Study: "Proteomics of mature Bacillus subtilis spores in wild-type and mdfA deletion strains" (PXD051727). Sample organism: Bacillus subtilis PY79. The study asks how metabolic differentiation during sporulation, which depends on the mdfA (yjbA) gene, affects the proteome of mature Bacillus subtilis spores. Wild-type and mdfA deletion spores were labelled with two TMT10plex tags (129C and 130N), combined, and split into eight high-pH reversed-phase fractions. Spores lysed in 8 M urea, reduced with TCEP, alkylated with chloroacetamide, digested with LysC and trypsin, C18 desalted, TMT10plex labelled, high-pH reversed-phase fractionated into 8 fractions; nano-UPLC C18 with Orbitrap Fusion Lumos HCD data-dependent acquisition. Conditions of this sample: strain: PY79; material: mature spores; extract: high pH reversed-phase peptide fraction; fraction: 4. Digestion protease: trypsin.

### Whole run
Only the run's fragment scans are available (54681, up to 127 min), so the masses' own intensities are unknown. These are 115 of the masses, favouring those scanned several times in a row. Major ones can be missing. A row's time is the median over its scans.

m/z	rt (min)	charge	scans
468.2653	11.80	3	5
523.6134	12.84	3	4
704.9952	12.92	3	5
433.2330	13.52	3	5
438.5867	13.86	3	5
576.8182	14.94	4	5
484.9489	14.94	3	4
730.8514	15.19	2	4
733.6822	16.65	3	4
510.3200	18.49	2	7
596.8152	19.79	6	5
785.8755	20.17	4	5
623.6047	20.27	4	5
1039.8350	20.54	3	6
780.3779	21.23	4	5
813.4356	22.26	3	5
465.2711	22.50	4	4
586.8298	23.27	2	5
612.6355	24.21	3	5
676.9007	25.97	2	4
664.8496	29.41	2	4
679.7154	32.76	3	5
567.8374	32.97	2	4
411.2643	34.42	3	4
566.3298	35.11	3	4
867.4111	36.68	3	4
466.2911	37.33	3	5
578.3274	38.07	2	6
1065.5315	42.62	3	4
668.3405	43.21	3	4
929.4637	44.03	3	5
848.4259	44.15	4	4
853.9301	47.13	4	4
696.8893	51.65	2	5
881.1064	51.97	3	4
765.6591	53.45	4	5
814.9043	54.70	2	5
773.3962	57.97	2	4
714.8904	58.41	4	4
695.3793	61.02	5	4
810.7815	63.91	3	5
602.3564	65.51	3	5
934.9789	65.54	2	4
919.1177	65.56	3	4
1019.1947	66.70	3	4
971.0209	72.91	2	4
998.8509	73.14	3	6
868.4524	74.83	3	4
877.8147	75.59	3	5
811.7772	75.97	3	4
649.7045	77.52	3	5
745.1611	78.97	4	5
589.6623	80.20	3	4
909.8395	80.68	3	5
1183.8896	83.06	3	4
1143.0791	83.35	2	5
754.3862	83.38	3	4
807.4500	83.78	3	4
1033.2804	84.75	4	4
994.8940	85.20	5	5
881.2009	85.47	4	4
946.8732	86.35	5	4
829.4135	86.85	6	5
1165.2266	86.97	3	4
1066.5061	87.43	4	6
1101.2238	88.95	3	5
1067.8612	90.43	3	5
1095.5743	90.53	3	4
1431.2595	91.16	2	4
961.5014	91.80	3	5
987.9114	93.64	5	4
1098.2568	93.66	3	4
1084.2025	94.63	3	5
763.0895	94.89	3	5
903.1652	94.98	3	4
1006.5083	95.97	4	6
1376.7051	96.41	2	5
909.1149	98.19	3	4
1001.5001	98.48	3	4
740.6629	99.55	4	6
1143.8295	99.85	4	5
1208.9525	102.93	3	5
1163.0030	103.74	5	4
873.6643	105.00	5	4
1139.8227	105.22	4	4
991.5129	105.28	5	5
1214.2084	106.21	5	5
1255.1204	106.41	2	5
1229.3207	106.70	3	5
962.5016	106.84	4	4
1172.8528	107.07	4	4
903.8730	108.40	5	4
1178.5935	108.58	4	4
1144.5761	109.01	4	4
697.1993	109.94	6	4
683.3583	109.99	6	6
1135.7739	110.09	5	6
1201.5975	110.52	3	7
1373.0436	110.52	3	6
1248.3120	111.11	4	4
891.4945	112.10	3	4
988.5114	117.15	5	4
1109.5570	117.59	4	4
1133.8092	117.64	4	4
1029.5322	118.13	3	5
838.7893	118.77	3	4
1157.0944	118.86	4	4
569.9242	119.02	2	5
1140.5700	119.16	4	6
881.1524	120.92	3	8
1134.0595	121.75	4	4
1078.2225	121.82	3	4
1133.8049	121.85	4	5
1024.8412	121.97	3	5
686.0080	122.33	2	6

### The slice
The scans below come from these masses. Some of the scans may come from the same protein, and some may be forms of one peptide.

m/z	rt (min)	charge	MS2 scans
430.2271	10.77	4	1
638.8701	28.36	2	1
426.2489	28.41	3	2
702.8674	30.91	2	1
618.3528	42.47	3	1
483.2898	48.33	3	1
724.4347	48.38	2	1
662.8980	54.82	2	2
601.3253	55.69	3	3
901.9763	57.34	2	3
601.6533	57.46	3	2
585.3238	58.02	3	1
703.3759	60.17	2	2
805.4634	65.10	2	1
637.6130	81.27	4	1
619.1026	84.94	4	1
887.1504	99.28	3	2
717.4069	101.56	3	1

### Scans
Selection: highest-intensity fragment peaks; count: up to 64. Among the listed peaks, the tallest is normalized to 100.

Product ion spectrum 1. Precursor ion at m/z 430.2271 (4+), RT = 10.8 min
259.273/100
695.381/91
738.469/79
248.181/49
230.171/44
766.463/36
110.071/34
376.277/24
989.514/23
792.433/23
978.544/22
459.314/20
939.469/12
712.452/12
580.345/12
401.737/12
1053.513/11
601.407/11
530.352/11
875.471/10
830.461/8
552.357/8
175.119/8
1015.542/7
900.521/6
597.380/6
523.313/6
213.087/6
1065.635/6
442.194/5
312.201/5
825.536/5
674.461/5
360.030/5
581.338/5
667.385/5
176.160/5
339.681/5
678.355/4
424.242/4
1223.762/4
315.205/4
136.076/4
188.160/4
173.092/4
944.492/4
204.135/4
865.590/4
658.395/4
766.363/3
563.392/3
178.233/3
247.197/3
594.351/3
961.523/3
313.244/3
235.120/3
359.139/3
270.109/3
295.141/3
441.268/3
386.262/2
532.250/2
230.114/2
Matched peaks:
y1 +K(+229.16) 376.277
y2 +M(+15.99) 523.313
y3 +A 594.351
b4 695.381
b5 +P 792.433
b6 +M(+15.99) 939.469
b7 +N 1053.513
y2-CH4SO 459.314
y3-CH4SO 530.352
b4-NH3 678.355
b4-NH3²⁺ 339.681
b6-CH4SO 875.471
b7-CH4SO 989.514
a3 552.357
a4 667.385
int(PM(+15.99)N) 359.139
H immonium 110.071
intact tag 230.171
Possible peptides: {"(+229.16)-RGHDPM(+15.99)NAAM(+15.99)K(+229.16)": "99%"}
Source protein: Probable 3-hydroxyacyl-CoA dehydrogenase (fadN, O32178)

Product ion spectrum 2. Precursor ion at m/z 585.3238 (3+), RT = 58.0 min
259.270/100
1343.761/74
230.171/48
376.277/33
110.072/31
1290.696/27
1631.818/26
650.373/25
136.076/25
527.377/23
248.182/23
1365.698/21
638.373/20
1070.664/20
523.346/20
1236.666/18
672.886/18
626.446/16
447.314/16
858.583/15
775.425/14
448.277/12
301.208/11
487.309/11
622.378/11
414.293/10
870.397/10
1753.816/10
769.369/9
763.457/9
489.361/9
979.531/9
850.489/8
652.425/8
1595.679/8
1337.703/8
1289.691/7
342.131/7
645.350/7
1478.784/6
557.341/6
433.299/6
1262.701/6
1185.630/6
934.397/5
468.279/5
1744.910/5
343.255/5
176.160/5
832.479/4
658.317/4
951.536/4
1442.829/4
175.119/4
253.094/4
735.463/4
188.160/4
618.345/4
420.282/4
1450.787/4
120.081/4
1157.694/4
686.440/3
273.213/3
Matched peaks:
y1 +K(+229.16) 376.277
y2 +F 523.346
y3 +D 638.373
y4 +H 775.425
b1 +(+229.16)-L 343.255
b3 +SG 487.309
b4 +Y 650.373
b5 +I 763.457
b6 +S 850.489
b7 +E 979.531
b6-H2O 832.479
a4 622.378
a5 735.463
a7 951.536
H immonium 110.072
F immonium 120.081
Y immonium 136.076
intact tag 230.171
Possible peptides: {"(+229.16)-LSGYISEHDFK(+229.16)": "99%"}
Source protein: Probable 3-hydroxyacyl-CoA dehydrogenase (fadN, O32178)

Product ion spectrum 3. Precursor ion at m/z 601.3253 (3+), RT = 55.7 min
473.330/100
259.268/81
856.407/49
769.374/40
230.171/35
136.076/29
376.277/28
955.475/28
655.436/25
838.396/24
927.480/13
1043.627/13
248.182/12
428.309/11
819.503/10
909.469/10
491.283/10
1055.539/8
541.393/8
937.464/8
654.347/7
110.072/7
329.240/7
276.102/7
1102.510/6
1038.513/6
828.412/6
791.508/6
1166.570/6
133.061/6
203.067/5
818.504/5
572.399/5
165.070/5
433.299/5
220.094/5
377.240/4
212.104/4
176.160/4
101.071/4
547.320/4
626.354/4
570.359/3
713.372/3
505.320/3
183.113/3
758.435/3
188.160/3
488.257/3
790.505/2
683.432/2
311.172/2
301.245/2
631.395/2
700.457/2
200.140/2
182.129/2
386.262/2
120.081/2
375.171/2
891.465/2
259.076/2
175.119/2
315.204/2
Matched peaks:
y1 +K(+229.16) 376.277
y2 +P 473.330
y3 +V 572.399
y4 +Q 700.457
y10²⁺ 713.372
b1 +(+229.16)-F 377.240
b2 +N 491.283
b3 +Y 654.347
b4 +D 769.374
b5 +S 856.407
b6 +V 955.475
b7 +M(+15.99) 1102.510
y4-NH3 683.432
b5-H2O 838.396
b6-H2O 937.464
b7-CH4SO 1038.513
b8-CH4SO 1166.570
a3 626.354
a5 828.412
a6 927.480
int(DS) 203.067
int(M(+15.99)Q) 276.102
int(VM(+15.99)Q) 375.171
Q immonium 101.071
F immonium 120.081
Y immonium 136.076
intact tag 230.171
Possible peptides: {"(+229.16)-FNYDSVM(+15.99)QVPK(+229.16)": "99%"}
Source protein: Large ribosomal subunit protein uL5 (rplE, P12877)

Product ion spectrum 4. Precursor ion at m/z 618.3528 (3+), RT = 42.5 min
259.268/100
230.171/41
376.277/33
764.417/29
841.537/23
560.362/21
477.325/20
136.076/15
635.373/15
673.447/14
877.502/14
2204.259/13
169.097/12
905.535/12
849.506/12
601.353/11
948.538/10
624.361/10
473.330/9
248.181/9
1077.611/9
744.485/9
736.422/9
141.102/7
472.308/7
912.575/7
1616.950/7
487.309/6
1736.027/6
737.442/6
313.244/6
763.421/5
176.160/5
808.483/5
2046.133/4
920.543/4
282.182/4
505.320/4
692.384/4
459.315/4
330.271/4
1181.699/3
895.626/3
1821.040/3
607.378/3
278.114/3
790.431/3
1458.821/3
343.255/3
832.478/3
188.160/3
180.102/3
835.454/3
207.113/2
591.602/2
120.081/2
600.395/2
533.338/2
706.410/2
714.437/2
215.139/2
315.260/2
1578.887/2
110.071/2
Matched peaks:
y1 +K(+229.16) 376.277
y2 +T 477.325
y3 +M(+15.99) 624.361
y4 +L 737.442
y5 +A 808.483
y6 +P 905.535
b2 +YN 278.114
b3 +K(+229.16) 635.373
b4 +E 764.417
b5 +I 877.502
b6 +A 948.538
y2-H2O 459.315
y3-CH4SO 560.362
y4-CH4SO 673.447
y5-CH4SO 744.485
y6-CH4SO 841.537
y7-CH4SO 912.575
a3 607.378
a4 736.422
a5 849.506
a6 920.543
int(IAP) 282.182
int(K(+229.16)EI) 600.395
int(NK(+229.16)E) 601.353
int(NK(+229.16)EI) 714.437
Y immonium 136.076
intact tag 230.171
Possible peptides: {"YNK(+229.16)EIAPALM(+15.99)TK(+229.16)": "90%"}
Source protein: Large ribosomal subunit protein uL5 (rplE, P12877)

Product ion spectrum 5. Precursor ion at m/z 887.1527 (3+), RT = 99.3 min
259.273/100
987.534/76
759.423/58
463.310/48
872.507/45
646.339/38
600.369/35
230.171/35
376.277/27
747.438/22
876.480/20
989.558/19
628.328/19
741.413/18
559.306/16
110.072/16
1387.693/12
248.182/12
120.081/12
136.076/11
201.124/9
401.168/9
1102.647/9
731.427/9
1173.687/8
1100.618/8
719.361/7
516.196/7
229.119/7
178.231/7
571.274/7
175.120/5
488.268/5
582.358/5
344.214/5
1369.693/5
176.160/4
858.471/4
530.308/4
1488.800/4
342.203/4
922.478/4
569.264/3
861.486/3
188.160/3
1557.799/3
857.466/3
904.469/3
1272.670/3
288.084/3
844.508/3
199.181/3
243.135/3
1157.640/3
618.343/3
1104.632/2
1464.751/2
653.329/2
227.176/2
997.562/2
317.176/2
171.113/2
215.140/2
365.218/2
Matched peaks:
y1 +K(+229.16) 376.277
y2 +S 463.310
y3 +H 600.369
y4 +F 747.438
y5 +E 876.480
y6 +L 989.558
y7 +L 1102.647
y8 +A 1173.687
b1 +(+229.16)-N 344.214
b3 +SG 488.268
b4 +A 559.306
b5 +S 646.339
b6 +L 759.423
b7 +I 872.507
b8 +D 987.534
b9 +L 1100.618
b10 +G 1157.640
b11 +D 1272.670
b12 +D 1387.693
b14 +VA 1557.799
y3-H2O 582.358
y4-H2O²⁺ 365.218
y5-H2O 858.471
b5-H2O 628.328
b6-H2O 741.413
b12-H2O 1369.693
a5 618.343
a6 731.427
a7 844.508
int(LG) 171.113
int(LI-CO) 199.181
int(SL) 201.124
int(LE-CO) 215.140
int(LI) 227.176
int(ID) 229.119
int(LE) 243.135
int(GDD) 288.084
int(LID) 342.203
int(DLGD) 401.168
H immonium 110.072
F immonium 120.081
intact tag 230.171
Possible peptides: {"(+229.16)-NSGASLIDLGDDVALLEFHSK(+229.16)": "99%"}
Source protein: Probable 3-hydroxyacyl-CoA dehydrogenase (fadN, O32178)

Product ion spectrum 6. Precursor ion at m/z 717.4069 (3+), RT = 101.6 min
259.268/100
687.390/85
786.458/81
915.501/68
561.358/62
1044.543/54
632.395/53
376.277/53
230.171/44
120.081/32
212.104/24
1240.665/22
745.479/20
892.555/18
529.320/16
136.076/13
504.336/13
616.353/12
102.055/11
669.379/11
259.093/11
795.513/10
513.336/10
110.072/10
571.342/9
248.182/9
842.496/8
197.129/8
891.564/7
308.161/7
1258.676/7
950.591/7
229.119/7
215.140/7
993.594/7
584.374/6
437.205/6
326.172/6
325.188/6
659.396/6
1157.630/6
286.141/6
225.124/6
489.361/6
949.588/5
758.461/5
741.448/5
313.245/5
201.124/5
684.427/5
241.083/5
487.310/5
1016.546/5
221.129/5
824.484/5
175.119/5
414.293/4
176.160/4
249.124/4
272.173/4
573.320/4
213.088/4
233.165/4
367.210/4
Matched peaks:
y1 +K(+229.16) 376.277
y2 +Q 504.336
y3 +G 561.358
y4 +A 632.395
y5 +I 745.479
y6 +F 892.555
y7 +T 993.594
b2 +(+229.16)-AI 414.293
b3 +D 529.320
b4 +S 616.353
b5 +A 687.390
b6 +V 786.458
b7 +E 915.501
b8 +E 1044.543
b9 +L 1157.630
b10 +T 1258.676
y2-NH3 487.310
b5-H2O 669.379
b10-H2O 1240.665
a5 659.396
a6 758.461
a8 1016.546
int(LT-H2O) 197.129
int(ID-CO) 201.124
int(LT) 215.140
int(TF-CO) 221.129
int(ID) 229.119
int(EE-H2O) 241.083
int(TF) 249.124
int(EE) 259.093
E immonium 102.055
F immonium 120.081
intact tag 230.171
Possible peptides: {"(+229.16)-AIDSAVEELTFIAGQK(+229.16)": "99%"}
Source protein: Large ribosomal subunit protein uL5 (rplE, P12877)

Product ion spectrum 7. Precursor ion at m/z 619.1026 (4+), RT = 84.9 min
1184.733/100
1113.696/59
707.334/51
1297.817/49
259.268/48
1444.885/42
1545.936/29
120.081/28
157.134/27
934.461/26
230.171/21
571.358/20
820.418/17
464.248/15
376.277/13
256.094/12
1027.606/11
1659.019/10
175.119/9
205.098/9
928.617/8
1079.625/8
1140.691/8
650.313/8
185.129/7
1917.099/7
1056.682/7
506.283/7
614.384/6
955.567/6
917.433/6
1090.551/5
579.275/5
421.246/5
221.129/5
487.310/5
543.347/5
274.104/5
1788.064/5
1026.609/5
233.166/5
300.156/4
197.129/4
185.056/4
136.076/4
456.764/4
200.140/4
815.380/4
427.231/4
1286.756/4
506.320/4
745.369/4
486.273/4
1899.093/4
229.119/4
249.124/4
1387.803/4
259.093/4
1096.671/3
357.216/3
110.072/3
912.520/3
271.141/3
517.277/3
Matched peaks:
y1 +R 175.119
y5 571.358
y6 +K(+229.16) 928.617
y7 +Q 1056.682
y8 +G 1113.696
y9 +A 1184.733
y10 +I 1297.817
y11 +F 1444.885
y12 +T 1545.936
y13 +L 1659.019
y14 +E 1788.064
y15 +E 1917.099
b2 +AI 185.129
b3 +D 300.156
b8 815.380
y8-NH3 1096.671
y15-H2O 1899.093
a2 157.134
int(PV) 197.129
int(TF-CO) 221.129
int(ID) 229.119
int(TF) 249.124
int(DSA-H2O) 256.094
int(EE) 259.093
int(DSA) 274.104
int(GQK(+229.16)) 543.347
int(AGQK(+229.16)) 614.384
F immonium 120.081
intact tag 230.171
Possible peptides: {"AIDSAVEELTFIAGQK(+229.16)PVVTR": "99%"}
Source protein: Large ribosomal subunit protein uL5 (rplE, P12877)

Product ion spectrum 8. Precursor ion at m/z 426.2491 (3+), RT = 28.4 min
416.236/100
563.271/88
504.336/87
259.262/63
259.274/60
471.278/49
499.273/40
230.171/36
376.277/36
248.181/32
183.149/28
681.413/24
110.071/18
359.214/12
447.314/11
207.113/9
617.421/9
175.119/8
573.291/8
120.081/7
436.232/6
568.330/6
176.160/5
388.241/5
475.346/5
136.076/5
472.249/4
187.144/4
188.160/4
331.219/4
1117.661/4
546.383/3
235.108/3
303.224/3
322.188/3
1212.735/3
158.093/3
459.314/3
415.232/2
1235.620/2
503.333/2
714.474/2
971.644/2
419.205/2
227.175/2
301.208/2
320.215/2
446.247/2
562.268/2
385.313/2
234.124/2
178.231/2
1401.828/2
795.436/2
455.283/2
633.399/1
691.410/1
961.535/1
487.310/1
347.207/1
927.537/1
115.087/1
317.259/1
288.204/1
Matched peaks:
y1 +K(+229.16) 376.277
y2 +A 447.314
y3 +G 504.336
y4 +I 617.421
y5 +P 714.474
b1 +(+229.16)-E 359.214
b2 +G 416.236
b3 +M(+15.99) 563.271
y3-NH3 487.310
b3-CH4SO 499.273
a1 331.219
a2 388.241
intact tag 230.171
Possible peptides: {"(+229.16)-EGM(+15.99)PIGAK(+229.16)": "99%"}
Source protein: Large ribosomal subunit protein uL5 (rplE, P12877)

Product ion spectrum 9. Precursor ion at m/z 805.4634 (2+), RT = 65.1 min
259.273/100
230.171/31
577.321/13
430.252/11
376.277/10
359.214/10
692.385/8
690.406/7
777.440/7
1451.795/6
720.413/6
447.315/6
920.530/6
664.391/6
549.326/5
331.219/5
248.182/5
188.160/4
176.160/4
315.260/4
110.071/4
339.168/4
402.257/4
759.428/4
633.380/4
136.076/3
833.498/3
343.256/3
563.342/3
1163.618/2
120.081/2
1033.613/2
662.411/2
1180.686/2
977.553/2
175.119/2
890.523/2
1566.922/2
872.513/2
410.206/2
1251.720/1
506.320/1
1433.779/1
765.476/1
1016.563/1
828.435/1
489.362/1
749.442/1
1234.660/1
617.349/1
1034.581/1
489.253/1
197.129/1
Matched peaks:
y1 +K(+229.16) 376.277
y2 +A 447.315
y4 +GE 633.380
y5 +S 720.413
y6 +L 833.498
y7 +S 920.530
y8 +L 1033.613
y9 +F 1180.686
y10 +A 1251.720
b1 +(+229.16)-E 359.214
b2 +A 430.252
b3 +F 577.321
b4 +L 690.406
b5 +S 777.440
b6 +L 890.523
b7 +S 977.553
b8 +G 1034.581
b9 +E 1163.618
b10 +A 1234.660
b5-H2O 759.428
b6-H2O 872.513
b8-H2O 1016.563
a1 331.219
a2 402.257
a3 549.326
a4 662.411
a5 749.442
F immonium 120.081
intact tag 230.171
Possible peptides: {"(+229.16)-EAFLSLSGEAK(+229.16)": "99%"}
Source protein: Probable 3-hydroxyacyl-CoA dehydrogenase (fadN, O32178)

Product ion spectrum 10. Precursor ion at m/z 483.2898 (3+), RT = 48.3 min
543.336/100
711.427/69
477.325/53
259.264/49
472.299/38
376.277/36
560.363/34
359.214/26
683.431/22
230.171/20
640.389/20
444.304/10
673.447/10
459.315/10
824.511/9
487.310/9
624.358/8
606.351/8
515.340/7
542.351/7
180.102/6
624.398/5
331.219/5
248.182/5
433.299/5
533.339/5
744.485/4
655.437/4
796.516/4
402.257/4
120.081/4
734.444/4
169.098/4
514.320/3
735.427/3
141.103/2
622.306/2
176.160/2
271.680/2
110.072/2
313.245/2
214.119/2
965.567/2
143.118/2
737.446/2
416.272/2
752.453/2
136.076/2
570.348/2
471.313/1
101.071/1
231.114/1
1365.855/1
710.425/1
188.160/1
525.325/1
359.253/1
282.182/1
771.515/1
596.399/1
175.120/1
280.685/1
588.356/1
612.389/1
Relative to scan 4, the neutral mass is about 405.19 Da lighter. Recurring here: that scan's y1, y2, y3 and y4. Shifted by that mass: scan 4's b6 to 543.336 (b3 here).
Matched peaks:
y1 +K(+229.16) 376.277
y2 +T 477.325
y3 +M(+15.99) 624.358
y4 +L 737.446
b1 +(+229.16)-E 359.214
b2 +I 472.299
b3 +A 543.336
b4 +P 640.389
b5 +A 711.427
b6 +L 824.511
y1-NH3 359.253
y2-H2O 459.315
y3-CH4SO 560.363
y3-H2O 606.351
y4-CH4SO 673.447
y5-CH4SO 744.485
b3-H2O 525.325
a1 331.219
a2 444.304
a3 515.340
a5 683.431
a6 796.516
int(AP-CO) 141.103
int(AP) 169.098
int(IAP) 282.182
intact tag 230.171
Possible peptides: {"(+229.16)-EIAPALM(+15.99)TK(+229.16)": "99%"}
Source protein: Large ribosomal subunit protein uL5 (rplE, P12877)

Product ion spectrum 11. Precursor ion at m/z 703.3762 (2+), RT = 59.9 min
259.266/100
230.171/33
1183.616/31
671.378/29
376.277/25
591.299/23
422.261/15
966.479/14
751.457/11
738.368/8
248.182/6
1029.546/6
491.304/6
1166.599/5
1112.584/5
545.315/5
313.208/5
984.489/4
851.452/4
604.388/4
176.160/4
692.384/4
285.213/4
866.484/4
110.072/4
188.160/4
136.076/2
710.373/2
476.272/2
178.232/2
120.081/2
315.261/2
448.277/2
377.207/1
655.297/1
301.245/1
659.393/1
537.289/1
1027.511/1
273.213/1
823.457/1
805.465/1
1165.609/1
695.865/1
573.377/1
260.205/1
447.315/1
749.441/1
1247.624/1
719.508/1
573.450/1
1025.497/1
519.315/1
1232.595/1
Matched peaks:
y1 +K(+229.16) 376.277
y2 +D 491.304
y3 +L 604.388
y4 +F 751.457
y5 +D 866.484
y6 +Y 1029.546
b1 +(+229.16)-M(+15.99) 377.207
b3 +YD 655.297
b2-CH4SO 476.272
b3-CH4SO 591.299
b4-CH4SO 738.368
b5-CH4SO 851.452
b6-CH4SO 966.479
prec-CH4SO²⁺ 671.378
F immonium 120.081
Y immonium 136.076
intact tag 230.171
Possible peptides: {"(+229.16)-M(+15.99)YDFLDK(+229.16)": "99%"}
Source protein: Large ribosomal subunit protein uL5 (rplE, P12877)

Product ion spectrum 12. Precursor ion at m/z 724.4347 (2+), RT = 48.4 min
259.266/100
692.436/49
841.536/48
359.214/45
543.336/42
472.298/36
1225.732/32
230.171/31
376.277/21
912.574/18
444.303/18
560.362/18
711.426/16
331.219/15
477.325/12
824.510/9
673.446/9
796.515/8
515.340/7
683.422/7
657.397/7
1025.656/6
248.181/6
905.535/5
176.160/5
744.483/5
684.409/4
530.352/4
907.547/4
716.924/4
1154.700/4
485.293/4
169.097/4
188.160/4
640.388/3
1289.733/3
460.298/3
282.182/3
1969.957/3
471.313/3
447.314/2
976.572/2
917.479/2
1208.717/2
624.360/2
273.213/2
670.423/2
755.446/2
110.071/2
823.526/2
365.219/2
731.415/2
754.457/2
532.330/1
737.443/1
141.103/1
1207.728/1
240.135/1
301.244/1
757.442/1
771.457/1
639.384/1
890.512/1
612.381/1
The same neutral mass as scan 10, in a different charge state and at about the same time. The peaks in common include that scan's b3, b4, b5, b6, y1, y2, y3 and y4.
Matched peaks:
y1 +K(+229.16) 376.277
y2 +T 477.325
y3 +M(+15.99) 624.360
y4 +L 737.443
y6 +PA 905.535
y7 +A 976.572
b1 +(+229.16)-E 359.214
b2 +I 472.298
b3 +A 543.336
b4 +P 640.388
b5 +A 711.426
b6 +L 824.510
y2-NH3 460.298
y3-CH4SO 560.362
y4-CH4SO 673.446
y5-CH4SO 744.483
y6-CH4SO 841.536
y7-CH4SO 912.574
y8-CH4SO 1025.656
b7-CH4SO 907.547
a1 331.219
a2 444.303
a3 515.340
a6 796.515
prec-CH4SO²⁺ 692.436
int(APA) 240.135
int(IAP) 282.182
intact tag 230.171
Possible peptides: {"(+229.16)-EIAPALM(+15.99)TK(+229.16)": "99%"}
Source protein: Large ribosomal subunit protein uL5 (rplE, P12877)

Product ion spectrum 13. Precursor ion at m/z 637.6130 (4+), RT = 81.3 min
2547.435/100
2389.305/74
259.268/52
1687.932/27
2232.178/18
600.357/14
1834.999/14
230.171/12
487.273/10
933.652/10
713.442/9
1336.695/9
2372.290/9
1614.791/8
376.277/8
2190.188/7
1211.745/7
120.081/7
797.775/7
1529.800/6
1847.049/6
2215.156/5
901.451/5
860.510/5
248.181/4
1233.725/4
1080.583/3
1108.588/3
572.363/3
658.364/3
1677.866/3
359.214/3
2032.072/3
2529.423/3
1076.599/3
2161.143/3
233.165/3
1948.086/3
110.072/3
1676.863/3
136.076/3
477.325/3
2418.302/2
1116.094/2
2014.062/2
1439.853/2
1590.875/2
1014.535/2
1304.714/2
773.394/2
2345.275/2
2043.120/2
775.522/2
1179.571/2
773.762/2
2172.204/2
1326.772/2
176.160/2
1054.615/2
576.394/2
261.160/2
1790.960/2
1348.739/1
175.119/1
Matched peaks:
y1 +K(+229.16) 376.277
y2 +T 477.325
y3 +V 576.394
y4 +K(+229.16) 933.652
y6 +YD 1211.745
y7 +D 1326.772
y8 +I 1439.853
y9 +E(+21.98) 1590.875
y10 +P 1687.932
y11 +F 1834.999
y12 +I 1948.086
b1 +(+229.16)-E 359.214
b2 +Q 487.273
b3 +L 600.357
b4 +I 713.442
b5 +F 860.510
b7 +PE(+21.98) 1108.588
b9 +ID 1336.695
b11 +YD 1614.791
y14-NH3 2172.204
a3 572.363
prec 2547.435
F immonium 120.081
Y immonium 136.076
intact tag 230.171
Possible peptides: {"(+229.16)-EQLIFPEIDYDK(+229.16)VTK(+229.16) and a sodium ion in place of a proton (+21.982 Da), position not fixed by the fragments": "90%"}
Source protein: Large ribosomal subunit protein uL5 (rplE, P12877)

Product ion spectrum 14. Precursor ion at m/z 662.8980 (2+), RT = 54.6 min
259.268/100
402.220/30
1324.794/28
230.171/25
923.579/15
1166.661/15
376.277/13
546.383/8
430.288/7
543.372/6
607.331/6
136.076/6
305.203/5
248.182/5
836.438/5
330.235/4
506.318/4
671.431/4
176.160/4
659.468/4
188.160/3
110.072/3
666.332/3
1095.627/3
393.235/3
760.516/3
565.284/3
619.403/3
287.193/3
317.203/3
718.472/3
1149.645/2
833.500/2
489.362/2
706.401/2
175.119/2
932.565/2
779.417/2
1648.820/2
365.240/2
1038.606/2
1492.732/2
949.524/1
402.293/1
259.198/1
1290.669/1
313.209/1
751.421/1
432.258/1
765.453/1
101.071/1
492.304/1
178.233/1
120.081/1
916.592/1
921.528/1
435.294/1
Matched peaks:
y1 +K(+229.16) 376.277
y2 +I 489.362
y3 +G 546.383
y4 +L 659.468
y4²⁺ 330.235
y5 +T 760.516
y6 +Y 923.579
y7 +N(+0.98) 1038.606
b1 +(+229.16)-G 287.193
b2 +N(+0.98) 402.220
b3 +Y 565.284
b4 +T 666.332
b5 +L 779.417
b6 +G 836.438
b7 +I 949.524
a1 259.198
a5 751.421
a7 921.528
prec 1324.794
Y immonium 136.076
intact tag 230.171
Possible peptides: {"(+229.16)-GN(+0.98)YTLGIK(+229.16)": "99%"}
Source protein: Large ribosomal subunit protein uL5 (rplE, P12877)

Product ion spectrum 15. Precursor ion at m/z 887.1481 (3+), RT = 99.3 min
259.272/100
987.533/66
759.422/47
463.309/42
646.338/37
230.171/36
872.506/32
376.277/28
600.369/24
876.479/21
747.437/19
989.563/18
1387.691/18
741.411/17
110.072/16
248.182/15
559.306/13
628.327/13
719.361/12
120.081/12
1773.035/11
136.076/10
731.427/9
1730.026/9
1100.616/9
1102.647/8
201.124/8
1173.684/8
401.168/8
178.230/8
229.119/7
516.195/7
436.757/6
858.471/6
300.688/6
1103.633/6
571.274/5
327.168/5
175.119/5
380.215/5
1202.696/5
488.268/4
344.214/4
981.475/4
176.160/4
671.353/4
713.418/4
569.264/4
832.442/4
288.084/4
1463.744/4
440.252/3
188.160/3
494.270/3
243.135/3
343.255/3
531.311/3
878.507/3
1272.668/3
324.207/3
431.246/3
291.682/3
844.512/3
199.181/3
The same precursor as scan 5 and at about the same time. Recurring here: scan 5's y1, y2, y3, y4, y5, y6, y7 and y8.
Matched peaks:
y1 +K(+229.16) 376.277
y2 +S 463.309
y3 +H 600.369
y3²⁺ 300.688
y4 +F 747.437
y5 +E 876.479
y6 +L 989.563
y7 +L 1102.647
y8 +A 1173.684
b1 +(+229.16)-N 344.214
b2 +S 431.246
b3 +G 488.268
b4 +A 559.306
b5 +S 646.338
b6 +L 759.422
b7 +I 872.506
b8 +D 987.533
b9 +L 1100.616
b11 +GD 1272.668
b12 +D 1387.691
y3-H2O²⁺ 291.682
y5-H2O 858.471
b5-H2O 628.327
b6-H2O 741.411
a4 531.311
a6 731.427
a7 844.512
int(SL) 201.124
int(ID) 229.119
int(LE) 243.135
int(GDD) 288.084
int(DLGD) 401.168
H immonium 110.072
F immonium 120.081
intact tag 230.171
Possible peptides: {"(+229.16)-NSGASLIDLGDDVALLEFHSK(+229.16)": "99%"}
Source protein: Probable 3-hydroxyacyl-CoA dehydrogenase (fadN, O32178)

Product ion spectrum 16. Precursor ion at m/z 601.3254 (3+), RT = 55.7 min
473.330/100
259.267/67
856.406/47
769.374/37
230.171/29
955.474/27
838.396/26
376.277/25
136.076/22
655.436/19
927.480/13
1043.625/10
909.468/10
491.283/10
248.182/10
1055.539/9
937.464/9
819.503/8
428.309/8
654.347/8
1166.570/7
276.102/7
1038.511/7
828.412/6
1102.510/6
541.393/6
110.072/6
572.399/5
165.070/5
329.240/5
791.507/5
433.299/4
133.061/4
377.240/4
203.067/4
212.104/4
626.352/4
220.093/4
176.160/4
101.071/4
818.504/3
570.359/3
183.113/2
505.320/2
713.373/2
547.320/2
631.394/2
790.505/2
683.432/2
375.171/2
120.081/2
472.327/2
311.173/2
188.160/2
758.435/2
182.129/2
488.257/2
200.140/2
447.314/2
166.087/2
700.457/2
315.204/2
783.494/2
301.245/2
Same precursor as scan 3 and at about the same time. The peaks in common include that scan's b5, b6, b7, y1, y2, y3, y4 and y10²⁺.
Matched peaks:
y1 +K(+229.16) 376.277
y2 +P 473.330
y3 +V 572.399
y4 +Q 700.457
y10²⁺ 713.373
b1 +(+229.16)-F 377.240
b2 +N 491.283
b3 +Y 654.347
b4 +D 769.374
b5 +S 856.406
b6 +V 955.474
b7 +M(+15.99) 1102.510
y4-NH3 683.432
y5-CH4SO 783.494
b5-H2O 838.396
b6-H2O 937.464
b7-CH4SO 1038.511
b8-CH4SO 1166.570
a3 626.352
a5 828.412
a6 927.480
int(DS) 203.067
int(M(+15.99)Q) 276.102
int(VM(+15.99)Q) 375.171
Q immonium 101.071
F immonium 120.081
Y immonium 136.076
intact tag 230.171
Possible peptides: {"(+229.16)-FNYDSVM(+15.99)QVPK(+229.16)": "99%"}
Source protein: Large ribosomal subunit protein uL5 (rplE, P12877)

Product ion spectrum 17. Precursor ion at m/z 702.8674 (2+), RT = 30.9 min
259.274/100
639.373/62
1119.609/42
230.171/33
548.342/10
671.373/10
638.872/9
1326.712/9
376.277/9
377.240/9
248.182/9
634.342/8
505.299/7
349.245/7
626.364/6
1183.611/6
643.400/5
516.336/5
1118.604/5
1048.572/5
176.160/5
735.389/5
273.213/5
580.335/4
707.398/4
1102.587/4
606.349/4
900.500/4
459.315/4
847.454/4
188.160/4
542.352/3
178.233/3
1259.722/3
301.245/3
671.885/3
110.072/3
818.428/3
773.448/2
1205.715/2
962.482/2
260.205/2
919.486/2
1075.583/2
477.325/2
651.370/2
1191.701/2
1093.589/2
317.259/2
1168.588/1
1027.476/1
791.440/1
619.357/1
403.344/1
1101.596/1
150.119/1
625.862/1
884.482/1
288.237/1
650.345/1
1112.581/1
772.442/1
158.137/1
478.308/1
Matched peaks:
y1 +K(+229.16) 376.277
b1 +(+229.16)-F 377.240
b2 +Q 505.299
b3 +E 634.342
b4 +T 735.389
y2-CH4SO 459.315
b5-CH4SO 818.428
a1 349.245
a3 606.349
a4 707.398
intact tag 230.171
Possible peptides: {"(+229.16)-FQETM(+15.99)M(+15.99)K(+229.16)": "90%"}
Source protein: Probable 3-hydroxyacyl-CoA dehydrogenase (fadN, O32178)

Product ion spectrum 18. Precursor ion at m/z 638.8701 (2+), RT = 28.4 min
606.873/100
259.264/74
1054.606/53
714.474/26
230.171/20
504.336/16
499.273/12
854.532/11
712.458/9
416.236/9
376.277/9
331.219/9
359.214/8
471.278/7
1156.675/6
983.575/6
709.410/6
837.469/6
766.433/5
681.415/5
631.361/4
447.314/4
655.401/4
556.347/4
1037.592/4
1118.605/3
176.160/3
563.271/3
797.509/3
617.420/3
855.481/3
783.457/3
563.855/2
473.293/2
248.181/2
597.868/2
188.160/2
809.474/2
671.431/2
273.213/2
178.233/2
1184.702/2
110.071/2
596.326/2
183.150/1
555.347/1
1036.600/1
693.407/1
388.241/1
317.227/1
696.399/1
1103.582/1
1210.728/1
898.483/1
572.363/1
Same neutral mass as scan 8, in a different charge state and at about the same time. The peaks in common include scan 8's b1, b2, b3, y1, y2, y3, y4 and y5.
Matched peaks:
y1 +K(+229.16) 376.277
y2 +A 447.314
y3 +G 504.336
y4 +I 617.420
y5 +P 714.474
b1 +(+229.16)-E 359.214
b2 +G 416.236
b3 +M(+15.99) 563.271
y6-CH4SO 797.509
y7-CH4SO 854.532
b3-CH4SO 499.273
b4-CH4SO 596.326
b5-CH4SO 709.410
b6-CH4SO 766.433
b7-CH4SO 837.469
a1 331.219
a2 388.241
prec-CH4SO²⁺ 606.873
intact tag 230.171
Possible peptides: {"(+229.16)-EGM(+15.99)PIGAK(+229.16)": "99%"}
Source protein: Large ribosomal subunit protein uL5 (rplE, P12877)

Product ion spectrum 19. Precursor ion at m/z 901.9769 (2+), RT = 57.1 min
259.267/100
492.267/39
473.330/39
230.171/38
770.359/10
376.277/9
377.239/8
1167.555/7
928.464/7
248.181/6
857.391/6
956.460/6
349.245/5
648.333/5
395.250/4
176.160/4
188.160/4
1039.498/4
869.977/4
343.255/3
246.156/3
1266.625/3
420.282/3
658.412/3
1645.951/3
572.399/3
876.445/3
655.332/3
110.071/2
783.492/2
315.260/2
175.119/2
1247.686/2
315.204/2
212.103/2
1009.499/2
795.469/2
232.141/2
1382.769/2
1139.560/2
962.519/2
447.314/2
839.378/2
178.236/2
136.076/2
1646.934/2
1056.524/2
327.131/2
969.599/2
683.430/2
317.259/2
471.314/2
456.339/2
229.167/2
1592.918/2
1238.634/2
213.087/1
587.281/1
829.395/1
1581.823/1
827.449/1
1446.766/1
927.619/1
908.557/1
Relative to scan 16, the neutral mass is about 0.98 Da heavier. Recurring here: that scan's b1, y1, y2 and y3. Moved by the same mass: scan 16's b2 to 492.267, b3 to 655.332, b4 to 770.359, b5 to 857.391, b6 to 956.460.
Matched peaks:
y1 +K(+229.16) 376.277
y2 +P 473.330
y3 +V 572.399
b1 +(+229.16)-F 377.239
b2 +N(+0.98) 492.267
b3 +Y 655.332
b4 +D 770.359
b5 +S 857.391
b6 +V 956.460
y4-NH3 683.430
y5-CH4SO 783.492
y7-CH4SO 969.599
y9-CH4SO 1247.686
b5-H2O 839.378
b7-CH4SO 1039.498
b8-CH4SO 1167.555
b9-CH4SO 1266.625
a1 349.245
a5 829.395
a6 928.464
prec-CH4SO²⁺ 869.977
Y immonium 136.076
intact tag 230.171
Possible peptides: {"(+229.16)-FN(+0.98)YDSVM(+15.99)QVPK(+229.16)": "99%"}
Source protein: Large ribosomal subunit protein uL5 (rplE, P12877)

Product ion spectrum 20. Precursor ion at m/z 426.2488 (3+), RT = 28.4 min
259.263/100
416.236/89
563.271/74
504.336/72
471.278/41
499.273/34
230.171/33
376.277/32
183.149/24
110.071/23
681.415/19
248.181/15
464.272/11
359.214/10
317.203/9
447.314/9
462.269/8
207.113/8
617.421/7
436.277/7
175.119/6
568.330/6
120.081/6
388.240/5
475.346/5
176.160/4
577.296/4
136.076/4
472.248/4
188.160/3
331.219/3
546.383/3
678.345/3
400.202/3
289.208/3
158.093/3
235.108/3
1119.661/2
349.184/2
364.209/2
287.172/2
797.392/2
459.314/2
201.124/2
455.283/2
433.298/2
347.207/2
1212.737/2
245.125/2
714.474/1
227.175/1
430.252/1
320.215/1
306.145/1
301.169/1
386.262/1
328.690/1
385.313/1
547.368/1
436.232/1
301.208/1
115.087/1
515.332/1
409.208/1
Same precursor as scan 8 and at about the same time. Recurring here: that scan's b1, b2, b3, y1, y2, y3, y4 and y5.
Matched peaks:
y1 +K(+229.16) 376.277
y2 +A 447.314
y3 +G 504.336
y4 +I 617.421
y5 +P 714.474
b1 +(+229.16)-E 359.214
b2 +G 416.236
b3 +M(+15.99) 563.271
b3-CH4SO 499.273
a1 331.219
a2 388.240
intact tag 230.171
Possible peptides: {"(+229.16)-EGM(+15.99)PIGAK(+229.16)": "99%"}
Source protein: Large ribosomal subunit protein uL5 (rplE, P12877)

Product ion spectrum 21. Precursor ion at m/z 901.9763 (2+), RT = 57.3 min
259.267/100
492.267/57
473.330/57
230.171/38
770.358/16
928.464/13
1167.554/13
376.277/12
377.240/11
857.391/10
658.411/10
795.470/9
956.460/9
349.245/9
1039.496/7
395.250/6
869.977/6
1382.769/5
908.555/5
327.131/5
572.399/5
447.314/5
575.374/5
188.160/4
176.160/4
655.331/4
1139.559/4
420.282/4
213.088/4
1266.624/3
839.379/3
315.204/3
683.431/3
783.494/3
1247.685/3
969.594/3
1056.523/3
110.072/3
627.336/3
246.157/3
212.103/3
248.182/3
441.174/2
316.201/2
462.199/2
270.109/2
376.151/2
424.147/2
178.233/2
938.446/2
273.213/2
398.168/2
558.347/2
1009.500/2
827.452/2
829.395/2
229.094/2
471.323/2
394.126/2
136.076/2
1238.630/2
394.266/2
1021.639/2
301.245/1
Same precursor as scan 19 and at about the same time. The peaks in common include that scan's b2, b3, b4, b5, b6, y1, y2 and y3.
Matched peaks:
y1 +K(+229.16) 376.277
y2 +P 473.330
y3 +V 572.399
b1 +(+229.16)-F 377.240
b2 +N(+0.98) 492.267
b3 +Y 655.331
b4 +D 770.358
b5 +S 857.391
b6 +V 956.460
y4-NH3 683.431
y5-CH4SO 783.494
y7-CH4SO 969.594
y9-CH4SO 1247.685
b5-H2O 839.379
b6-H2O 938.446
b7-CH4SO 1039.496
b8-CH4SO 1167.554
b9-CH4SO 1266.624
a1 349.245
a3 627.336
a5 829.395
a6 928.464
prec-CH4SO²⁺ 869.977
int(N(+0.98)YD) 394.126
int(SVM(+15.99)Q) 462.199
Y immonium 136.076
intact tag 230.171
Possible peptides: {"(+229.16)-FN(+0.98)YDSVM(+15.99)QVPK(+229.16)": "99%"}
Source protein: Large ribosomal subunit protein uL5 (rplE, P12877)

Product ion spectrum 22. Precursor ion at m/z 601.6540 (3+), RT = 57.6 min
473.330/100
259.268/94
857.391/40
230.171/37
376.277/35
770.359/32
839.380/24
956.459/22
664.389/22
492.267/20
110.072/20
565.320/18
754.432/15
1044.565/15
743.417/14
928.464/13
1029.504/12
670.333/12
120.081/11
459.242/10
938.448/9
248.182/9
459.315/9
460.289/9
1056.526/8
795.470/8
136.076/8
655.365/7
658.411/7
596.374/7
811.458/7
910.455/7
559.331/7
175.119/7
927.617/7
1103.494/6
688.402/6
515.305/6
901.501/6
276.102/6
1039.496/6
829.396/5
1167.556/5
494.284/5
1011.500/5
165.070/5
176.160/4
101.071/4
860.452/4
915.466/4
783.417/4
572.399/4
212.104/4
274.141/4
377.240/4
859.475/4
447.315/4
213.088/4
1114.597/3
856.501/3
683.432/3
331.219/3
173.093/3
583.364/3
The same neutral mass as scan 19, at another charge and at about the same time. Recurring here: scan 19's b1, b2, b4, b5, b6, y1, y2 and y3.
Matched peaks:
y1 +K(+229.16) 376.277
y2 +P 473.330
y3 +V 572.399
b1 +(+229.16)-F 377.240
b2 +N(+0.98) 492.267
b4 +YD 770.359
b5 +S 857.391
b6 +V 956.459
b7 +M(+15.99) 1103.494
y4-NH3 683.432
b5-H2O 839.380
b6-H2O 938.448
b7-CH4SO 1039.496
b8-CH4SO 1167.556
a5 829.396
a6 928.464
Q immonium 101.071
F immonium 120.081
Y immonium 136.076
intact tag 230.171
Possible peptides: {"(+229.16)-FN(+0.98)YDSVM(+15.99)QVPK(+229.16)": "99%"}
Source protein: Large ribosomal subunit protein uL5 (rplE, P12877)

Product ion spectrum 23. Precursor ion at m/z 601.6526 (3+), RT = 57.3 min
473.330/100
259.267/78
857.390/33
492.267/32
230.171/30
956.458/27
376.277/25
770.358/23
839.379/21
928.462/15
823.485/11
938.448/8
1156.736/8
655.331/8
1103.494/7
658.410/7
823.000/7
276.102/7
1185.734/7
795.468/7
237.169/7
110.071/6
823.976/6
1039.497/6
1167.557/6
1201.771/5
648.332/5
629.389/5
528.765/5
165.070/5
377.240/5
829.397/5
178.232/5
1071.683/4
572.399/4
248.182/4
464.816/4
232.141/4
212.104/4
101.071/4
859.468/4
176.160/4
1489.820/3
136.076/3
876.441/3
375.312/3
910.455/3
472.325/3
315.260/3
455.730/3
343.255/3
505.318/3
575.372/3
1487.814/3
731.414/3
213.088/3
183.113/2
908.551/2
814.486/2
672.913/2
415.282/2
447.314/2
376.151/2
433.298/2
The same neutral mass as scan 21, in a different charge state and at about the same time. The peaks in common include scan 21's b2, b3, b4, b5, b6, y1, y2 and y3.
Matched peaks:
y1 +K(+229.16) 376.277
y2 +P 473.330
y2²⁺ 237.169
y3 +V 572.399
b1 +(+229.16)-F 377.240
b2 +N(+0.98) 492.267
b3 +Y 655.331
b4 +D 770.358
b5 +S 857.390
b6 +V 956.458
b7 +M(+15.99) 1103.494
b5-H2O 839.379
b6-H2O 938.448
b7-CH4SO 1039.497
b8-CH4SO 1167.557
a5 829.397
a6 928.462
int(M(+15.99)Q) 276.102
Q immonium 101.071
Y immonium 136.076
intact tag 230.171
Possible peptides: {"(+229.16)-FN(+0.98)YDSVM(+15.99)QVPK(+229.16)": "99%"}
Source protein: Large ribosomal subunit protein uL5 (rplE, P12877)

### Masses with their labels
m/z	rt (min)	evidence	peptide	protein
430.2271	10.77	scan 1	(+229.16)-RGHDPM(+15.99)NAAM(+15.99)K(+229.16)	fadN
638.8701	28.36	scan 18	(+229.16)-EGM(+15.99)PIGAK(+229.16)	rplE
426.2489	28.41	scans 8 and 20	(+229.16)-EGM(+15.99)PIGAK(+229.16)	rplE
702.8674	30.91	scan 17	(+229.16)-FQETM(+15.99)M(+15.99)K(+229.16)	fadN
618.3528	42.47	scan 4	YNK(+229.16)EIAPALM(+15.99)TK(+229.16)	rplE
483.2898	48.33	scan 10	(+229.16)-EIAPALM(+15.99)TK(+229.16)	rplE
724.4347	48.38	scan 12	(+229.16)-EIAPALM(+15.99)TK(+229.16)	rplE
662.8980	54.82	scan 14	(+229.16)-GN(+0.98)YTLGIK(+229.16)	rplE
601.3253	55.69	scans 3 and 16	(+229.16)-FNYDSVM(+15.99)QVPK(+229.16)	rplE
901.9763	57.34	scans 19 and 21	(+229.16)-FN(+0.98)YDSVM(+15.99)QVPK(+229.16)	rplE
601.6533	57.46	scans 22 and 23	(+229.16)-FN(+0.98)YDSVM(+15.99)QVPK(+229.16)	rplE
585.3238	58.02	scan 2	(+229.16)-LSGYISEHDFK(+229.16)	fadN
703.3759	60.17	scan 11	(+229.16)-M(+15.99)YDFLDK(+229.16)	rplE
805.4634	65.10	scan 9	(+229.16)-EAFLSLSGEAK(+229.16)	fadN
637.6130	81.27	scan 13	(+229.16)-EQLIFPEIDYDK(+229.16)VTK(+229.16), carrying a sodium ion in place of a proton (+21.982 Da) at an undetermined site	rplE
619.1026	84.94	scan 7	AIDSAVEELTFIAGQK(+229.16)PVVTR	rplE
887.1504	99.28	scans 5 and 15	(+229.16)-NSGASLIDLGDDVALLEFHSK(+229.16)	fadN
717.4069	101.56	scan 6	(+229.16)-AIDSAVEELTFIAGQK(+229.16)	rplE

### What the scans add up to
- Scans 1, 2, 5, 9, 15 and 17: 5 peptides of Probable 3-hydroxyacyl-CoA dehydrogenase (fadN, O32178). These scans cover residues 478-498, 561-567, 631-641, 721-731 and 762-772 of its 789 residues.
- Scans 3, 4, 6, 7, 8, 10, 11, 12, 13, 14, 16, 18, 19, 20, 21, 22 and 23: 9 peptides of Large ribosomal subunit protein uL5 (rplE, P12877). These scans cover residues 8-30, 49-69, 81-88, 96-102 and 126-148 of its 179 residues.